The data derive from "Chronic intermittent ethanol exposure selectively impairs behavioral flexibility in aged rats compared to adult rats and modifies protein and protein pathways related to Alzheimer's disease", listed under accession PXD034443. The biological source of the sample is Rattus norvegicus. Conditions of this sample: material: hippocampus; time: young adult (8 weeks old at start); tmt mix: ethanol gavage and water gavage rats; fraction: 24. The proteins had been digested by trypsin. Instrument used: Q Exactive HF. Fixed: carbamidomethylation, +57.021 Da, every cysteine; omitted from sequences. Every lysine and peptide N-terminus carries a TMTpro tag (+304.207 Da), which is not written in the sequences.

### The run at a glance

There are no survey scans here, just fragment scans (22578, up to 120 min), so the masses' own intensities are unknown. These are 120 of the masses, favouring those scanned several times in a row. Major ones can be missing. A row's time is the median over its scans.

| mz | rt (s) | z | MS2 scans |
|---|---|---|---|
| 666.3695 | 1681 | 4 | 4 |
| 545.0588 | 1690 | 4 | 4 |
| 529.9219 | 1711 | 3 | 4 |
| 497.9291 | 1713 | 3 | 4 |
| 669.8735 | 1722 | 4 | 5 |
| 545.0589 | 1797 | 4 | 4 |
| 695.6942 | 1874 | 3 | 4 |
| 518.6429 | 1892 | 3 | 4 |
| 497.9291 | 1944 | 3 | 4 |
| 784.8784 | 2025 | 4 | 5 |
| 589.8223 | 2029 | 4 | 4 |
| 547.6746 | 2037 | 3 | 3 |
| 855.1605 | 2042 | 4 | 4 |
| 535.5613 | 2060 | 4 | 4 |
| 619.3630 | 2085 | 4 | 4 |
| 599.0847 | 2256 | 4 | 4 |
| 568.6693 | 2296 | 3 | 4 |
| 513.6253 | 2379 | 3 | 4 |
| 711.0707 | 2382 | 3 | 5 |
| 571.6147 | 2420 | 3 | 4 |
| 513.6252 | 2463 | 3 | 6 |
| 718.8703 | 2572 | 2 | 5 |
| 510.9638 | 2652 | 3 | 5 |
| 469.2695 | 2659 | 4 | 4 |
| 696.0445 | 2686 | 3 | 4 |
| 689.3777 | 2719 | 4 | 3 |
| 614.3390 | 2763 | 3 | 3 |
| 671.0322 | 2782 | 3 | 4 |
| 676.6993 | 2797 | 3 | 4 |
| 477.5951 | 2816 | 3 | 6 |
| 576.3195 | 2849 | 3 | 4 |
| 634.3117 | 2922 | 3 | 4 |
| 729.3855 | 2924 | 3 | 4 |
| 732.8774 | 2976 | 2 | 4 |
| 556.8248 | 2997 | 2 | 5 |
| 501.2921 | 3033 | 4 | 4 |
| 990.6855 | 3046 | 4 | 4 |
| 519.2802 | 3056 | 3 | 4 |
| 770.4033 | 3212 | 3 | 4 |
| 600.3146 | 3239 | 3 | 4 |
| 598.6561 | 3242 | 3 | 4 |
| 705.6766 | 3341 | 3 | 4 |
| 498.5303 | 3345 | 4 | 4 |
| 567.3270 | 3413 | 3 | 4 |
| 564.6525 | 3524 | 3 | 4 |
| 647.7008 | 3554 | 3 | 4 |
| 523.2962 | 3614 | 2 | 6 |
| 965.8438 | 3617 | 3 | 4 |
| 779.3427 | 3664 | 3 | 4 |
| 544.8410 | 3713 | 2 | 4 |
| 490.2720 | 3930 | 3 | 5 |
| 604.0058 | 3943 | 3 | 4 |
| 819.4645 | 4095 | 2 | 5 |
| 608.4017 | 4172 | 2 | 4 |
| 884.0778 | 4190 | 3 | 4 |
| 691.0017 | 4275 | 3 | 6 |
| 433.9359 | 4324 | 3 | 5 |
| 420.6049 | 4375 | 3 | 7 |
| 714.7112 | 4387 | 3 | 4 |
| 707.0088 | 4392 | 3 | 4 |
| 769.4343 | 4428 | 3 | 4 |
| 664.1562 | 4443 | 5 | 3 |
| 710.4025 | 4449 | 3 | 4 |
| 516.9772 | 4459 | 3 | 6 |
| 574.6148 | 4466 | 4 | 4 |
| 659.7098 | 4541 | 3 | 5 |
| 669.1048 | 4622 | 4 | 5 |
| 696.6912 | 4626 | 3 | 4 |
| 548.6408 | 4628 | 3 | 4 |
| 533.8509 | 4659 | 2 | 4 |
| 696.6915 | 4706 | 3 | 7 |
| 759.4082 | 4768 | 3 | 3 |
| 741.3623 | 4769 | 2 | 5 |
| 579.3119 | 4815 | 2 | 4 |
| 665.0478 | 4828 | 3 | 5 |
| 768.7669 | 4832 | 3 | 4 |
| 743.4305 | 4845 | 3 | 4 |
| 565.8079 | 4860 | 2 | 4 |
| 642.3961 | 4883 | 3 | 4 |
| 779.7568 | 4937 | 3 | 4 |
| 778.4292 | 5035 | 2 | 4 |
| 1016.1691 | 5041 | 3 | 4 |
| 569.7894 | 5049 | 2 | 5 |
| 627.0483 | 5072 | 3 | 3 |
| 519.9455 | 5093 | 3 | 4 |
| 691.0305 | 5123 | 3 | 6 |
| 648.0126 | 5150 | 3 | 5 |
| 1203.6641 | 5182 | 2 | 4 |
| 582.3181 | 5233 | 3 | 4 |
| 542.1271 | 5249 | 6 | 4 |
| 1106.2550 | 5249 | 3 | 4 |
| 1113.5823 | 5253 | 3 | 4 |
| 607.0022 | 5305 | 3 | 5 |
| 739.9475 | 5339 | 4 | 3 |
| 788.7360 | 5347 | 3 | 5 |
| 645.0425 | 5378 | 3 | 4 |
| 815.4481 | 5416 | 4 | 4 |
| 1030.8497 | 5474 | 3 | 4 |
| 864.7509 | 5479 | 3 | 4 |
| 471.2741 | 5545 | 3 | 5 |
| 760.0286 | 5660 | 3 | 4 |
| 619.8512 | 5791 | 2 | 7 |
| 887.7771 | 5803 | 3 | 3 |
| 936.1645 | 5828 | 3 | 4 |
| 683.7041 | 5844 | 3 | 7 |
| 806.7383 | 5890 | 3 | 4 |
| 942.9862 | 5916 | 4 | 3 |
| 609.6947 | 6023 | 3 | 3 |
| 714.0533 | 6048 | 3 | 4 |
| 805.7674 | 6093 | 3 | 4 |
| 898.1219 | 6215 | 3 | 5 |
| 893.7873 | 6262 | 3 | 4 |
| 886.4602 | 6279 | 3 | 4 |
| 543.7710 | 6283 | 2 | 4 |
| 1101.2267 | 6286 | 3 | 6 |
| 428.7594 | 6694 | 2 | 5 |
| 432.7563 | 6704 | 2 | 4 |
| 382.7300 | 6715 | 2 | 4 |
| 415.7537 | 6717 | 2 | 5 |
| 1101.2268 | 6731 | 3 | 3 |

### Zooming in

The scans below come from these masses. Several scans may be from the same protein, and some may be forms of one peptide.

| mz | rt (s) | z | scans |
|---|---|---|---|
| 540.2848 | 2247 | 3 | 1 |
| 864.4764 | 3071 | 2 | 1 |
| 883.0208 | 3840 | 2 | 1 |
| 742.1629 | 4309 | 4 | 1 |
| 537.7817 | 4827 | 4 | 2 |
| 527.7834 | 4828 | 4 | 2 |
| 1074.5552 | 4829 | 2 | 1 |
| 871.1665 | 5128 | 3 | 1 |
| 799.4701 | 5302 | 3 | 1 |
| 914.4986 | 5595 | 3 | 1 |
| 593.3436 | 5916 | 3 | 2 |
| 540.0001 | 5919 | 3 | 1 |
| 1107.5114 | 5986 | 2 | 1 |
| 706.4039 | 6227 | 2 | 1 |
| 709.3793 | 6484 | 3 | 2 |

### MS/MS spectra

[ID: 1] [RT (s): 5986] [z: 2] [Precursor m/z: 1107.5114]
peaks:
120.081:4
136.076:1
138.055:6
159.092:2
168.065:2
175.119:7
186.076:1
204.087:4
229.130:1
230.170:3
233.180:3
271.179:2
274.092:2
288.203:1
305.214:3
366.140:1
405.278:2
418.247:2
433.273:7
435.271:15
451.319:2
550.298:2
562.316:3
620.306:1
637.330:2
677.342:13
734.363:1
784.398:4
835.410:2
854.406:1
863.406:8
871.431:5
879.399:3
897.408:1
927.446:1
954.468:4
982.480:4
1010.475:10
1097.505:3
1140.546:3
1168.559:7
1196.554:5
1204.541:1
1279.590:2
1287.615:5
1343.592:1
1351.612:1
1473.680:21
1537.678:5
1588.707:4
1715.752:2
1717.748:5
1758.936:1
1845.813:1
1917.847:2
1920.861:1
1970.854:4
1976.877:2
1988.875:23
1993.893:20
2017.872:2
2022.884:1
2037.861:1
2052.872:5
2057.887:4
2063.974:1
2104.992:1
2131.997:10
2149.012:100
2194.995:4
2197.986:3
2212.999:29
Putative IDs:
1. QEDGEFWM(+15.99)SFSDFLR: near certain, 99%
Fragment matches: 120.081 F immonium; 159.092 W immonium; 175.119 y1; 271.179 y2-17; 288.203 y2; 305.214 whole tag; 405.278 a1; 418.247 y3-17; 433.273 b1; 435.271 y3; 550.298 y4; 562.316 b2; 620.306 y5-17; 637.330 y5; 677.342 b3; 734.363 b4; 784.398 y6; 835.410 a5; 854.406 y7-17; 863.406 b5; 871.431 y7; 954.468 y8-64; 982.480 a6; 1010.475 b6; 1140.546 y9-64; 1168.559 a7; 1196.554 b7; 1204.541 y9; 1279.590 b8-64; 1287.615 y10-64; 1343.592 b8; 1351.612 y10; 1473.680 y12-64; 1537.678 y12; 1588.707 y13-64; 1715.752 b12-64; 1717.748 y14-64; 2022.884 b14-17

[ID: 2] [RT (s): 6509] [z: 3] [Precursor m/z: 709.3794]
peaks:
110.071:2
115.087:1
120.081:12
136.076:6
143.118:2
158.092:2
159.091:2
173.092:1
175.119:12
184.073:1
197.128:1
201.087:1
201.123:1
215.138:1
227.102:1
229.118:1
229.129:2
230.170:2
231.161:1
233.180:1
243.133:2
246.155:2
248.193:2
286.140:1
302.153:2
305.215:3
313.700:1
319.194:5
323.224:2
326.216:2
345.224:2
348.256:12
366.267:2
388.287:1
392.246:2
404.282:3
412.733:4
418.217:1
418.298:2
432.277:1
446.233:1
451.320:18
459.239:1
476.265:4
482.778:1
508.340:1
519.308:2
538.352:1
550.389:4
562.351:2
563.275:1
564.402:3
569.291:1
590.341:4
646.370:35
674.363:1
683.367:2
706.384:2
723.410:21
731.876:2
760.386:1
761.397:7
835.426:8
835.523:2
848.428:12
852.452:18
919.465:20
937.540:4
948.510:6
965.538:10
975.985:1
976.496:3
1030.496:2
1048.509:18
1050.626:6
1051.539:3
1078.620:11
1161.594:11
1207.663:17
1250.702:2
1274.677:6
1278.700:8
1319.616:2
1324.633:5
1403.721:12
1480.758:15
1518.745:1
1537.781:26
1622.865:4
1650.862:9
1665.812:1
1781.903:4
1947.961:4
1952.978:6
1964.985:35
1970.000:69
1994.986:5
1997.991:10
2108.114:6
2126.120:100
Putative IDs:
1. RFDEILEASDGIMVAR: near certain, 99%
Fragment matches: 120.081 F immonium; 158.092 y1-17; 173.092 EA-28 internal; 175.119 y1; 201.087 EA internal; 215.138 EI-28 internal; 229.129 y2-17; 231.161 b1^2; 243.133 EI internal; 246.155 y2; 286.140 DGI internal; 302.153 GIM internal; 305.215 whole tag; 345.224 y3; 418.217 b4-17^2; 459.239 y4-17; 476.265 y4; 646.370 y6; 674.363 b9-18^2; 683.367 b9^2; 706.384 b3-17; 723.410 b3; 731.876 b10-18^2; 760.386 b11-18^2; 761.397 y7; 835.426 b4-17; 848.428 y8; 852.452 b4; 919.465 y9; 937.540 a5; 948.510 b5-17; 965.538 b5; 1030.496 y10-18; 1048.509 y10; 1050.626 a6; 1078.620 b6; 1161.594 y11; 1207.663 b7; 1250.702 a8; 1274.677 y12; 1278.700 b8; 1403.721 y13; 1480.758 b10; 1518.745 y14; 1537.781 b11; 1622.865 a12; 1650.862 b12; 1665.812 y15; 1781.903 b13; 2126.120 prec

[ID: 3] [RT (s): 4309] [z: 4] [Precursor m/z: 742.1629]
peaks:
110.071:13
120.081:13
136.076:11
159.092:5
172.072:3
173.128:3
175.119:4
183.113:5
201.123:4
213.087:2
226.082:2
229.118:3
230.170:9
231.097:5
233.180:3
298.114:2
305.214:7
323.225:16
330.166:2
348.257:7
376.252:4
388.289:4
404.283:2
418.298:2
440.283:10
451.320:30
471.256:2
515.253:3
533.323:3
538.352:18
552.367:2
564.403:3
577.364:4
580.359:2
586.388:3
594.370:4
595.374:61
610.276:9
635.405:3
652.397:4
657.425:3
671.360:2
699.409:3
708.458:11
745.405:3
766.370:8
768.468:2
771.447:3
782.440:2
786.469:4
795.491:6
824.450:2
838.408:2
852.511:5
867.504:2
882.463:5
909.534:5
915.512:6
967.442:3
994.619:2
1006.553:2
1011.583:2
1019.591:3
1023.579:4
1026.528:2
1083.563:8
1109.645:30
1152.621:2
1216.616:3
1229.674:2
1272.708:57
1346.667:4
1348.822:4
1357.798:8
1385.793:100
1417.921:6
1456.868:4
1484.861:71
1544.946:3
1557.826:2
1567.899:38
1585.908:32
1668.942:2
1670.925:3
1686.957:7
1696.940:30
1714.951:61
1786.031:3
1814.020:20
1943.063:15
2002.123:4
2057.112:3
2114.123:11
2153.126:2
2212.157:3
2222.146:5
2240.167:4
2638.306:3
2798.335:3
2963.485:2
Putative IDs:
1. EKGADYLVTEVENGGSLGSK: near certain, 99%
Fragment matches: 136.076 Y immonium; 172.072 NG internal; 173.128 VT-28 internal; 183.113 VT-18 internal; 201.123 VT internal; 213.087 TE-18 internal; 229.118 EV internal; 231.097 TE internal; 305.214 whole tag; 330.166 VTE internal; 451.320 y1; 538.352 y2; 577.364 y3-18; 595.374 y3; 708.458 y4; 795.491 y5; 852.511 y6; 909.534 y7; 994.619 b4; 1006.553 y8-17; 1023.579 y8; 1109.645 b5; 1152.621 y9; 1272.708 b6; 1357.798 a7; 1385.793 b7; 1456.868 a8; 1484.861 b8; 1567.899 b9-18; 1585.908 b9; 1686.957 a10; 1696.940 b10-18; 1714.951 b10; 1786.031 a11; 1814.020 b11; 1943.063 b12; 2057.112 b13; 2114.123 b14; 2153.126 b15-18; 2240.167 b16-18

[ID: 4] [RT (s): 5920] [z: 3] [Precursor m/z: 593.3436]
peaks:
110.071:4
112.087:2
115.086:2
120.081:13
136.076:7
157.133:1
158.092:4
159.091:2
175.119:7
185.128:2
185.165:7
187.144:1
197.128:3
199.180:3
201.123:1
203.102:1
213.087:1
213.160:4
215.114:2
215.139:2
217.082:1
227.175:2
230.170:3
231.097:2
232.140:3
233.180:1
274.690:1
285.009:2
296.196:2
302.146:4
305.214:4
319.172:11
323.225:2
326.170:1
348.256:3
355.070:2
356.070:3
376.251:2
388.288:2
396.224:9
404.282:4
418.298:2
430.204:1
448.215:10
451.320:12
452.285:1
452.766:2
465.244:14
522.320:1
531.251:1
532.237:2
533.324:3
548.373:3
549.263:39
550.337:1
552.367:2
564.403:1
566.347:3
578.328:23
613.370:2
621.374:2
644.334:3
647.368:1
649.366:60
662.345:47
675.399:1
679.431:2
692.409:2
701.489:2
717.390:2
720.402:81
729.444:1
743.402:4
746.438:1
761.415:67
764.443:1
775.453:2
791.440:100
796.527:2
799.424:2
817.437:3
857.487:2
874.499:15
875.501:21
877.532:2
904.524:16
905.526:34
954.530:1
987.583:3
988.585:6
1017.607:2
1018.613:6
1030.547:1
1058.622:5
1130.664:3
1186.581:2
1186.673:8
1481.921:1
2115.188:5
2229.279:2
Putative IDs:
1. CLAAALIVLTESGR: near certain, 99%
Fragment matches: 112.087 R-17 immonium; 157.133 LA-28 internal; 158.092 y1-17; 175.119 y1; 185.128 LA internal; 185.165 IV-28 internal; 187.144 LT-28 internal; 197.128 LT-18 internal; 199.180 LI-28 internal; 203.102 TE-28 internal; 213.087 TE-18 internal; 213.160 IV internal; 215.114 y2-17; 215.139 LT internal; 217.082 ES internal; 227.175 LI internal; 231.097 TE internal; 232.140 y2; 302.146 y3-17; 305.214 whole tag; 319.172 y3; 430.204 y4-18; 448.215 y4; 465.244 b1; 531.251 y5-18; 532.237 y5-17; 549.263 y5; 550.337 a2; 578.328 b2; 621.374 a3; 644.334 y6-18; 649.366 b3; 662.345 y6; 692.409 a4; 720.402 b4; 743.402 y7-18; 761.415 y7; 791.440 b5; 874.499 y8; 904.524 b6; 987.583 y9; 1017.607 b7; 1058.622 y10

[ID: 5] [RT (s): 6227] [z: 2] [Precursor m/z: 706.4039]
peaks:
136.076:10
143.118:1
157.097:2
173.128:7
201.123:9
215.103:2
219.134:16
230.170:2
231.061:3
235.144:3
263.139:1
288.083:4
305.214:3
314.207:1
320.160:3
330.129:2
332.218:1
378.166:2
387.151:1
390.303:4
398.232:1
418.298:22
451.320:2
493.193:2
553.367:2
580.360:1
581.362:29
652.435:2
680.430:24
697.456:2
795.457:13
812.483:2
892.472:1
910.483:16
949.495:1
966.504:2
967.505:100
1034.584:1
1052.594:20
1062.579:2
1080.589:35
Putative IDs:
1. IYVDDGLISL: near certain, 99%
Fragment matches: 136.076 Y immonium; 201.123 y2-18; 215.103 VD internal; 219.134 y2; 231.061 DD internal; 235.144 YV-28 internal; 263.139 YV internal; 288.083 DDG internal; 305.214 whole tag; 314.207 y3-18; 330.129 VDD internal; 332.218 y3; 378.166 YVD internal; 387.151 VDDG internal; 390.303 a1; 418.298 b1; 493.193 YVDD internal; 553.367 a2; 581.362 b2; 652.435 a3; 680.430 b3; 795.457 b4; 892.472 b5-18; 910.483 b5; 949.495 b6-18; 967.505 b6; 1052.594 a7; 1062.579 b7-18; 1080.589 b7

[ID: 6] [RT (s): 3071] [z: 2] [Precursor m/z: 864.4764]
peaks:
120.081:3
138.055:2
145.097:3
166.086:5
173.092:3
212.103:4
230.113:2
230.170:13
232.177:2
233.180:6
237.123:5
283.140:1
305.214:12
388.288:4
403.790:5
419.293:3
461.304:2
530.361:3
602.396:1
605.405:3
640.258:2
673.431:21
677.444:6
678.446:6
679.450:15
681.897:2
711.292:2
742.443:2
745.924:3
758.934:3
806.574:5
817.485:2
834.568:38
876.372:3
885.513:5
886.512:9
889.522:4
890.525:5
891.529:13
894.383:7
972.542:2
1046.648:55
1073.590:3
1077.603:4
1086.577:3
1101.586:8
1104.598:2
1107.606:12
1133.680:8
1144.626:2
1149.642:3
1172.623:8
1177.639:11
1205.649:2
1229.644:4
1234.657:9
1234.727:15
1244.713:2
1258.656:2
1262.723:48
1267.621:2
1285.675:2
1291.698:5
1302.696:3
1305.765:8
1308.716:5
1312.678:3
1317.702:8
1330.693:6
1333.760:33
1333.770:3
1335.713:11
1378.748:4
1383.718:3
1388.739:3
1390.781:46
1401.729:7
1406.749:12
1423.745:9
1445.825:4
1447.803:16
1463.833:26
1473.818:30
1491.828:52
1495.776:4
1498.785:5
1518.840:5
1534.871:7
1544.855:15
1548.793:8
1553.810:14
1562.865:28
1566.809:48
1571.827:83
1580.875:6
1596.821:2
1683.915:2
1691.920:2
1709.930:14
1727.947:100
Putative IDs:
1. PKPDSEAGTAF: near certain, 99%
Fragment matches: 120.081 F immonium; 166.086 y1; 212.103 AGT-18 internal; 230.113 AGT internal; 237.123 y2; 305.214 whole tag; 806.574 a2; 834.568 b2; 876.372 y9-18; 894.383 y9; 1046.648 b4; 1133.680 b5; 1234.727 a6; 1244.713 b6-18; 1262.723 b6; 1305.765 a7; 1333.760 b7; 1390.781 b8; 1463.833 a9; 1473.818 b9-18; 1491.828 b9; 1534.871 a10; 1544.855 b10-18; 1562.865 b10; 1727.947 prec

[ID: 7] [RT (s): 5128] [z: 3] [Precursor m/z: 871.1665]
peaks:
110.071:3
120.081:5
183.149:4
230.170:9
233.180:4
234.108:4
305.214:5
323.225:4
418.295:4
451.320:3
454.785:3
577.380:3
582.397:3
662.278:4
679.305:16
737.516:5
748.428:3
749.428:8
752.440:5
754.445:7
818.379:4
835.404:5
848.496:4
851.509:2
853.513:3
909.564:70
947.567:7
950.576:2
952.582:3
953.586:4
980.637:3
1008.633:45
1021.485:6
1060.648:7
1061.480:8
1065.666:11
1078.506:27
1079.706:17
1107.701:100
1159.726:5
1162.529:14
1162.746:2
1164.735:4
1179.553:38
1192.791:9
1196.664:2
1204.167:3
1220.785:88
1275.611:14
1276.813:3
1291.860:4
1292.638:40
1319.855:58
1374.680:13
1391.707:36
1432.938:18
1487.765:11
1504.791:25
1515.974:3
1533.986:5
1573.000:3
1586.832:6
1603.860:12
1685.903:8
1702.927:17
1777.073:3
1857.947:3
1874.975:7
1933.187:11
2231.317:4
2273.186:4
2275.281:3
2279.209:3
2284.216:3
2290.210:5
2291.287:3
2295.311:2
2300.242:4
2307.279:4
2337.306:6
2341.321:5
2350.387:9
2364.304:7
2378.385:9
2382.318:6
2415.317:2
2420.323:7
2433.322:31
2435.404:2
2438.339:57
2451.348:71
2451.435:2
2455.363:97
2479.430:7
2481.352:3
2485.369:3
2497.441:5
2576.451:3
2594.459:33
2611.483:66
Putative IDs:
1. KGDVVIVLTGWRPGSGFTN: near certain, 99%
Fragment matches: 120.081 F immonium; 234.108 y2; 305.214 whole tag; 662.278 y7-17; 679.305 y7; 737.516 b1; 818.379 y8-17; 835.404 y8; 909.564 b3; 980.637 a4; 1008.633 b4; 1021.485 y9; 1061.480 y10-17; 1078.506 y10; 1079.706 a5; 1107.701 b5; 1162.529 y11-17; 1179.553 y11; 1192.791 a6; 1220.785 b6; 1275.611 y12-17; 1291.860 a7; 1292.638 y12; 1319.855 b7; 1374.680 y13-17; 1391.707 y13; 1432.938 b8; 1487.765 y14-17; 1504.791 y14; 1515.974 b9-18; 1533.986 b9; 1573.000 b10-18; 1586.832 y15-17; 1603.860 y15; 1685.903 y16-17; 1702.927 y16; 1777.073 b11; 1857.947 y18-17; 1874.975 y18; 1933.187 b12; 2231.317 b16; 2350.387 a17; 2378.385 b17; 2451.435 a18; 2479.430 b18; 2611.483 prec

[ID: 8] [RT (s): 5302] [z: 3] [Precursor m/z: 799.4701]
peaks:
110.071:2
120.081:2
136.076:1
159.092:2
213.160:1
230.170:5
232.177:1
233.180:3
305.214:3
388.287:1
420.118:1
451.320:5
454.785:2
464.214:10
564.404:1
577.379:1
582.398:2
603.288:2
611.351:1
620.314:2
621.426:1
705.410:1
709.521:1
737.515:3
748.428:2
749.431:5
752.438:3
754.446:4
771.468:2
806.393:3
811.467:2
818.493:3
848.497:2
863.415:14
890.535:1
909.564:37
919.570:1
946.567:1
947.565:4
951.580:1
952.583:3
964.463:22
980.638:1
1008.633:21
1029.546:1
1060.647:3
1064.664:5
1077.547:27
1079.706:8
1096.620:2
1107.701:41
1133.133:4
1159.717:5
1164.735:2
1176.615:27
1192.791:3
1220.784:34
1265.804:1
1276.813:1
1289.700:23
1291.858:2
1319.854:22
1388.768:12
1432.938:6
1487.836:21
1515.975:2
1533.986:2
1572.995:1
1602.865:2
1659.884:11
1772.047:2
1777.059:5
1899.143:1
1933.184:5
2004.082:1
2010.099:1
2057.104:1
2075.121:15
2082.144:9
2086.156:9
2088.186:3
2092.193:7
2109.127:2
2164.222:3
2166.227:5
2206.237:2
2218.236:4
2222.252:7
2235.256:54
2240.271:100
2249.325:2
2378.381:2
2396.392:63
Compared with scan 7, this peptide measures about 215.09 Da lighter. Shared peaks include scan 7's b3, b4, b5, b6, b7, b8, b9 and b12. Moved by the same mass: scan 7's y7 to 464.214 (y5 here), y8 to 620.314 (y6 here), y9 to 806.393 (y7 here), y10 to 863.415 (y8 here), y11 to 964.463 (y9 here).
Putative IDs:
1. KGDVVIVLTGWRPGSGF: near certain, 99%
Fragment matches: 120.081 F immonium; 159.092 W immonium; 213.160 VI internal; 305.214 whole tag; 464.214 y5; 603.288 y6-17; 620.314 y6; 709.521 a1; 737.515 b1; 806.393 y7; 863.415 y8; 909.564 b3; 964.463 y9; 980.638 a4; 1008.633 b4; 1077.547 y10; 1079.706 a5; 1107.701 b5; 1176.615 y11; 1192.791 a6; 1220.784 b6; 1289.700 y12; 1291.858 a7; 1319.854 b7; 1388.768 y13; 1432.938 b8; 1487.836 y14; 1515.975 b9-18; 1533.986 b9; 1572.995 b10-18; 1602.865 y15; 1659.884 y16; 1933.184 b12; 2396.392 prec

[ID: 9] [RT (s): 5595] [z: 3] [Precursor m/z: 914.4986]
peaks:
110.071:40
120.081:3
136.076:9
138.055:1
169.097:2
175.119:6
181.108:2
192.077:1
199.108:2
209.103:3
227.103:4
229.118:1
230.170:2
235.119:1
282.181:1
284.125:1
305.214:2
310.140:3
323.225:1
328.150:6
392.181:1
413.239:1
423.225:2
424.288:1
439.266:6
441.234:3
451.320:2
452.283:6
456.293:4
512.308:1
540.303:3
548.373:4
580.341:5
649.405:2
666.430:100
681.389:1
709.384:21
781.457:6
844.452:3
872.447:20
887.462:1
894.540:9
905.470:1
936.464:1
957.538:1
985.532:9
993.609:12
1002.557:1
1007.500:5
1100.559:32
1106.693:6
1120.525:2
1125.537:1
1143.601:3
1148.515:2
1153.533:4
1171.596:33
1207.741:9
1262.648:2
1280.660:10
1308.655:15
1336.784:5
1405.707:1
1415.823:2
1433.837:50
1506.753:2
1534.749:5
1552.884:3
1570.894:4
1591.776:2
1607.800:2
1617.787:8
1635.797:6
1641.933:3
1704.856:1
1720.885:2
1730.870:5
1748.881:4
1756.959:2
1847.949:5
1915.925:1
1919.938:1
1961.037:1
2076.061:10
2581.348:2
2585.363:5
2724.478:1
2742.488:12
Putative IDs:
1. FQEYIDAHPETIVLDPLPAIR: near certain, 99%
Fragment matches: 110.071 H immonium; 120.081 F immonium; 136.076 Y immonium; 169.097 PA internal; 175.119 y1; 181.108 AH-28 internal; 199.108 PE-28 internal; 209.103 AH internal; 227.103 PE internal; 229.118 ID internal; 235.119 HP internal; 282.181 LPA internal; 305.214 whole tag; 310.140 PET-18 internal; 328.150 PET internal; 392.181 YID internal; 423.225 DPLP internal; 424.288 a1; 439.266 y4-17; 441.234 PETI internal; 452.283 b1; 456.293 y4; 540.303 PETIV internal; 580.341 b2; 649.405 y6-17; 666.430 y6; 681.389 a3; 709.384 b3; 781.457 y7; 844.452 a4; 872.447 b4; 894.540 y8; 957.538 a5; 985.532 b5; 993.609 y9; 1100.559 b6; 1106.693 y10; 1143.601 b17^2; 1171.596 b7; 1207.741 y11; 1280.660 a8; 1308.655 b8; 1336.784 y12; 1405.707 b9; 1415.823 y13-18; 1433.837 y13; 1506.753 a10; 1534.749 b10; 1552.884 y14-18; 1570.894 y14; 1607.800 a11; 1617.787 b11-18; 1635.797 b11; 1641.933 y15; 1720.885 a12; 1730.870 b12-18; 1748.881 b12; 1756.959 y16; 1847.949 b13; 1961.037 b14; 2076.061 b15

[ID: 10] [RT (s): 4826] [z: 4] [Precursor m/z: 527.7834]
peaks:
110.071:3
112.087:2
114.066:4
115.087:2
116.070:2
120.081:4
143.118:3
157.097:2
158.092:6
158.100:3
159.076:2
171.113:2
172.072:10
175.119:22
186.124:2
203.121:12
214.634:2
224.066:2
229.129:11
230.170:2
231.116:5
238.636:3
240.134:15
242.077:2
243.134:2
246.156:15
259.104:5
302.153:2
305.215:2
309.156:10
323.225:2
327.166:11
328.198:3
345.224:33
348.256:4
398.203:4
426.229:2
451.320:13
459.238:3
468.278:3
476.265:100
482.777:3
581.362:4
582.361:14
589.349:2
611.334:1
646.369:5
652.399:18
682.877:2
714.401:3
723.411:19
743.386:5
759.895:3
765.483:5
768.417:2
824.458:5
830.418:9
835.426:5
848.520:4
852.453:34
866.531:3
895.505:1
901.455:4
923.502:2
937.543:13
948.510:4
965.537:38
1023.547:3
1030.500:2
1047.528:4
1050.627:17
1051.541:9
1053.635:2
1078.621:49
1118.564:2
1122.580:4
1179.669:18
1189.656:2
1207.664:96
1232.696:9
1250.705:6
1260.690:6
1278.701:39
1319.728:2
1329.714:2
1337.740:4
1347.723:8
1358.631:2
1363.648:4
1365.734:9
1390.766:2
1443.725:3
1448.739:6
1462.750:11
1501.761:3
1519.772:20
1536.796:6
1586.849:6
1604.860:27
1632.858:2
Compared with scan 2, the neutral mass is about 18.01 Da lighter. The peaks in common include that scan's b6, b7, b8, y1, y2, y3, y4 and y6. Shifted by that mass: scan 2's b10 to 1462.750, b11 to 1519.772, b12 to 1632.858, y7 to 743.386, y8 to 830.418.
Putative IDs:
1. RFDEILEASD(-18.01)GIMVAR: likely, 65%
2. RFDEILEAS(-18.01)DGIMVAR: long shot, 20%
Fragment matches, taking the likeliest candidate: 112.087 R-17 immonium; 120.081 F immonium; 143.118 GI-28 internal; 158.092 y1-17; 159.076 AS internal; 171.113 GI internal; 175.119 y1; 203.121 MV-28 internal; 224.066 SD(-18.01)G-18 internal; 229.129 y2-17; 231.116 MV internal; 238.636 y4^2; 242.077 SD(-18.01)G internal; 243.134 EI internal; 246.156 y2; 302.153 GIM internal; 305.215 whole tag; 328.198 y3-17; 345.224 y3; 459.238 y4-17; 476.265 y4; 589.349 y5; 646.369 y6; 723.411 b3; 743.386 y7; 824.458 a4; 830.418 y8; 835.426 b4-17; 852.453 b4; 901.455 y9; 937.543 a5; 948.510 b5-17; 965.537 b5; 1030.500 y10; 1050.627 a6; 1078.621 b6; 1179.669 a7; 1189.656 b7-18; 1207.664 b7; 1250.705 a8; 1260.690 b8-18; 1278.701 b8; 1337.740 a9; 1347.723 b9-18; 1365.734 b9; 1462.750 b10; 1501.761 b11-18; 1519.772 b11; 1604.860 a12; 1632.858 b12

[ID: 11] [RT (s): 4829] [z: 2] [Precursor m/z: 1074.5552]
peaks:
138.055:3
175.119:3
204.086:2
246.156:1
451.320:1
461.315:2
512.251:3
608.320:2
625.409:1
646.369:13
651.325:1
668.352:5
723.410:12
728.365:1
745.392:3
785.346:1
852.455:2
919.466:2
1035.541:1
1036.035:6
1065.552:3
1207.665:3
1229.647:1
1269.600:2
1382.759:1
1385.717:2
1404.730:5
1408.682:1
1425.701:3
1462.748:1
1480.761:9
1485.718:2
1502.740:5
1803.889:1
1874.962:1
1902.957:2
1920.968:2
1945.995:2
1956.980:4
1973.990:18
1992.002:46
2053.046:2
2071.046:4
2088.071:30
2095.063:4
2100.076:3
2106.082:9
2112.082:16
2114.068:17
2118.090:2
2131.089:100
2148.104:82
Compared with scan 2, this peptide measures about 21.98 Da heavier. Recurring here: scan 2's b3, b4, y1, y2, y6 and y9. Moved by the same mass: scan 2's b7 to 1229.647, b10 to 1502.740, b13 to 1803.889, y13 to 1425.701.
Putative IDs:
1. RFDEILEASDGIMVAR plus a sodium ion in place of a proton (+21.982 Da), site not determined: very likely, 90%
Fragment matches: 175.119 y1; 246.156 y2; 461.315 b1; 646.369 y6; 723.410 b3; 852.455 b4; 919.466 y9; 1065.552 prec-18^2; 1229.647 b7; 1408.682 y13-17; 1425.701 y13; 1485.718 b10-17; 1502.740 b10; 1803.889 b13; 1874.962 a14; 1902.957 b14; 1945.995 a15; 1956.980 b15-17; 1973.990 b15; 2148.104 prec

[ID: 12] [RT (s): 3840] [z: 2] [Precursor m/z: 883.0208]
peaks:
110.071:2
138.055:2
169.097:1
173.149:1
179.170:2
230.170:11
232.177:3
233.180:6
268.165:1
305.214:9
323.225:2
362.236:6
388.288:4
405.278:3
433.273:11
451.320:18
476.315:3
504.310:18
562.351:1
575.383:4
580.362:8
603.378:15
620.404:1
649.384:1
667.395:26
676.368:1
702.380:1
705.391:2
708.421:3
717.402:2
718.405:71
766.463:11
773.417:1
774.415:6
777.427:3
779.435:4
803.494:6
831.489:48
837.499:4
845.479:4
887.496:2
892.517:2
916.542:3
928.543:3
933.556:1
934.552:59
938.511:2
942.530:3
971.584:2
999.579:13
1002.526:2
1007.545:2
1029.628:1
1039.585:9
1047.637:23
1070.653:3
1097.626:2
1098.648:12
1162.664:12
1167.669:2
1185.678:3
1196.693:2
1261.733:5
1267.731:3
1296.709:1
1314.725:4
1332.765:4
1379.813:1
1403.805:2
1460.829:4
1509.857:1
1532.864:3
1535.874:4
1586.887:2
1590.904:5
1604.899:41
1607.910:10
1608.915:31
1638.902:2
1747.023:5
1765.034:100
Putative IDs:
1. GAAVDLPAVSEK: near certain, 99%
Fragment matches: 169.097 PA internal; 268.165 PAV internal; 305.214 whole tag; 362.236 b1; 405.278 a2; 433.273 b2; 451.320 y1; 476.315 a3; 504.310 b3; 562.351 y2-18; 575.383 a4; 580.362 y2; 603.378 b4; 649.384 y3-18; 667.395 y3; 718.405 b5; 766.463 y4; 803.494 a6; 831.489 b6; 837.499 y5; 916.542 y6-18; 928.543 b7; 934.552 y6; 971.584 a8; 999.579 b8; 1029.628 y7-18; 1047.637 y7; 1070.653 a9; 1098.648 b9; 1162.664 y8; 1167.669 b10-18; 1185.678 b10; 1261.733 y9; 1296.709 b11-18; 1314.725 b11; 1332.765 y10; 1403.805 y11; 1765.034 prec

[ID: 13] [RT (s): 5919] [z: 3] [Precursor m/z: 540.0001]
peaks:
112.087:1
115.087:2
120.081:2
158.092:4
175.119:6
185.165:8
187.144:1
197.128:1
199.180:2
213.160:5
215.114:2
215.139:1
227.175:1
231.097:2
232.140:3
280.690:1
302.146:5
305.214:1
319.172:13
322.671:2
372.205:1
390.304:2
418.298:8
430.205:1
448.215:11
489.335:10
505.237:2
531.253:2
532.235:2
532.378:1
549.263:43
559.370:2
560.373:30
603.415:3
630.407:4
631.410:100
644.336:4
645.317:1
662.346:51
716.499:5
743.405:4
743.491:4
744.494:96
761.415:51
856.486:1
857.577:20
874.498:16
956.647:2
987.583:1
Against scan 4, this peptide measures about 160.03 Da lighter. Recurring here: scan 4's y2, y3, y4, y5, y6, y7, y8 and y9. Shifted by that mass: scan 4's b2 to 418.298 (b1 here), b3 to 489.335 (b2 here), b4 to 560.373 (b3 here), b5 to 631.410 (b4 here), b6 to 744.494 (b5 here).
Putative IDs:
1. LAAALIVLTESGR: near certain, 99%
Fragment matches: 112.087 R-17 immonium; 158.092 y1-17; 175.119 y1; 185.165 IV-28 internal; 187.144 LT-28 internal; 197.128 LT-18 internal; 199.180 LI-28 internal; 213.160 IV internal; 215.114 y2-17; 215.139 LT internal; 227.175 LI internal; 231.097 TE internal; 232.140 y2; 302.146 y3-17; 305.214 whole tag; 319.172 y3; 322.671 y6-18^2; 372.205 y7-18^2; 390.304 a1; 418.298 b1; 430.205 y4-18; 448.215 y4; 489.335 b2; 531.253 y5-18; 532.235 y5-17; 532.378 a3; 549.263 y5; 560.373 b3; 603.415 a4; 631.410 b4; 644.336 y6-18; 645.317 y6-17; 662.346 y6; 716.499 a5; 743.405 y7-18; 744.494 b5; 761.415 y7; 856.486 y8-18; 857.577 b6; 874.498 y8; 956.647 b7; 987.583 y9

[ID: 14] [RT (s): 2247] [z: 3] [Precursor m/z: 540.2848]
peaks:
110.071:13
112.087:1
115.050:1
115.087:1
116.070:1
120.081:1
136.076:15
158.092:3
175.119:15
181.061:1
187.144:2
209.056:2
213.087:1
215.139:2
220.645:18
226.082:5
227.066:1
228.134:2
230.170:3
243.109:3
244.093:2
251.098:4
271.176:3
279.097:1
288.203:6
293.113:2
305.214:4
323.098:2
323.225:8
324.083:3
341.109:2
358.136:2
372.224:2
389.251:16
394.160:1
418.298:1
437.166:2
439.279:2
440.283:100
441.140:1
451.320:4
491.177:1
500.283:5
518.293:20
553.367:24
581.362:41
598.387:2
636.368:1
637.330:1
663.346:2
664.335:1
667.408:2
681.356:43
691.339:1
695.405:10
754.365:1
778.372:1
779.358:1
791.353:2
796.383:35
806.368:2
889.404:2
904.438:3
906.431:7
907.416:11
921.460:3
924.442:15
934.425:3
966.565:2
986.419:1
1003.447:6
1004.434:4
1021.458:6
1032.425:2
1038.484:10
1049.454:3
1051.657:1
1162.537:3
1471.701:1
Putative IDs:
1. YLNQDYETLR: near certain, 99%
Fragment matches: 112.087 R-17 immonium; 136.076 Y immonium; 158.092 y1-17; 175.119 y1; 187.144 TL-28 internal; 215.139 TL internal; 228.134 LN internal; 243.109 NQ internal; 244.093 QD internal; 271.176 y2-17; 279.097 DY internal; 288.203 y2; 293.113 YE internal; 305.214 whole tag; 358.136 NQD internal; 372.224 y3-17; 389.251 y3; 394.160 YET internal; 440.283 a1; 500.283 y4-18; 518.293 y4; 553.367 a2; 581.362 b2; 663.346 y5-18; 664.335 y5-17; 667.408 a3; 681.356 y5; 695.405 b3; 778.372 y6-18; 779.358 y6-17; 796.383 y6; 906.431 y7-18; 907.416 y7-17; 921.460 b5-17; 924.442 y7; 1021.458 y8-17; 1038.484 y8

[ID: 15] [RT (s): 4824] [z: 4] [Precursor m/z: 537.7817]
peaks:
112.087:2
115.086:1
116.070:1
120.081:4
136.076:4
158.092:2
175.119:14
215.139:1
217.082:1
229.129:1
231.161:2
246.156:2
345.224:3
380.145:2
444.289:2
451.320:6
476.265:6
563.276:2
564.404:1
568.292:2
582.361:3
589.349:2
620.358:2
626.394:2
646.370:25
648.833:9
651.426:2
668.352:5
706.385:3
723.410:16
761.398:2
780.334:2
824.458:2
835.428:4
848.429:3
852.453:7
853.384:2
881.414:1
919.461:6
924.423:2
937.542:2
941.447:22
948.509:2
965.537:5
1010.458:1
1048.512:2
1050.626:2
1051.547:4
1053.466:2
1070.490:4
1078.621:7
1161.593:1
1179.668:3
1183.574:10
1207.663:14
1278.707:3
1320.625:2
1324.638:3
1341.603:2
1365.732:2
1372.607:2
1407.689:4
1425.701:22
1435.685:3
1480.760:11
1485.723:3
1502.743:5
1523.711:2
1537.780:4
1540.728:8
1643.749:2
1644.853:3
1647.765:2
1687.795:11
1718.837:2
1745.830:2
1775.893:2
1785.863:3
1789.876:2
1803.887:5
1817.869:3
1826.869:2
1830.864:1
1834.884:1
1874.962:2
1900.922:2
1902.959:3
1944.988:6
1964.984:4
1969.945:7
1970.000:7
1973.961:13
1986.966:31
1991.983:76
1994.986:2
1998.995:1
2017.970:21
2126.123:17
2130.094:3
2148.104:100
Same neutral mass as scan 11, in a different charge state and at about the same time. A modification may sit on another residue here, which would move the fragments between the two sites. Shared peaks include scan 11's b4, b10, b13, b14, y1, y2, y6 and y13.
Putative IDs:
1. RFDEILEASDGIMVAR + a sodium ion in place of a proton (+21.982 Da) (site open): very likely, 90%
Fragment matches: 112.087 R-17 immonium; 120.081 F immonium; 158.092 y1-17; 175.119 y1; 229.129 y2-17; 231.161 b1^2; 246.156 y2; 345.224 y3; 476.265 y4; 589.349 y5; 646.370 y6; 648.833 y12^2; 706.385 b3-17; 723.410 b3; 824.458 a4; 835.428 b4-17; 852.453 b4; 853.384 y8-17; 924.423 y9-17; 937.542 a5; 941.447 y9; 948.509 b5-17; 965.537 b5; 1050.626 a6; 1053.466 y10-17; 1070.490 y10; 1078.621 b6; 1179.668 a7; 1183.574 y11; 1207.663 b7; 1278.707 b8; 1365.732 b9; 1407.689 y13-18; 1425.701 y13; 1485.723 b10-17; 1502.743 b10; 1523.711 y14-17; 1540.728 y14; 1687.795 y15; 1775.893 a13; 1785.863 b13-18; 1803.887 b13; 1874.962 a14; 1902.959 b14; 2148.104 prec

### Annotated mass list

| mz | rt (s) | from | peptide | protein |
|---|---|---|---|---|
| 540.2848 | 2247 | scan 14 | YLNQDYETLR | Capn2 |
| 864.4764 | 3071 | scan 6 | PKPDSEAGTAF | Pkm |
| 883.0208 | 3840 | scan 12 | GAAVDLPAVSEK | Pkm |
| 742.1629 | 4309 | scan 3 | EKGADYLVTEVENGGSLGSK | Pkm |
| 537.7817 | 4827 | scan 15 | RFDEILEASDGIMVAR with a sodium ion in place of a proton (+21.982 Da); the site is not settled | Pkm |
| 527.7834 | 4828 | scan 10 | RFDEILEASD(-18.01)GIMVAR (site uncertain) | Pkm |
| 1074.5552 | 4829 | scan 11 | RFDEILEASDGIMVAR plus a sodium ion in place of a proton (+21.982 Da), site not determined | Pkm |
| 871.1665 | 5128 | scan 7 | KGDVVIVLTGWRPGSGFTN | Pkm |
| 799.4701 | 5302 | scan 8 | KGDVVIVLTGWRPGSGF | Pkm |
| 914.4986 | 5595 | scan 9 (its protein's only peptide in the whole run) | FQEYIDAHPETIVLDPLPAIR | Itpk1 (rests on one peptide) |
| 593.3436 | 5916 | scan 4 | CLAAALIVLTESGR | Pkm |
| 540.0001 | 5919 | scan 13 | LAAALIVLTESGR | Pkm |
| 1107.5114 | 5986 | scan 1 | QEDGEFWM(+15.99)SFSDFLR | Capn2 |
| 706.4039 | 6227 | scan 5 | IYVDDGLISL | Pkm |
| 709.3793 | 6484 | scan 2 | RFDEILEASDGIMVAR | Pkm |

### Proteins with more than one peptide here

- Scans 1 and 14: 2 peptides of Calpain-2 catalytic subunit (Capn2, Q07009). These scans cover residues 27-36 and 319-333 of its 700 residues.
- Scans 2, 3, 4, 5, 6, 7, 8, 10, 11, 12, 13 and 15: 9 peptides of Pyruvate kinase PKM (Pkm, P11980). These scans cover residues 2-12, 174-183, 187-206, 213-224, 279-294, 423-436 and 505-523 of its 531 residues.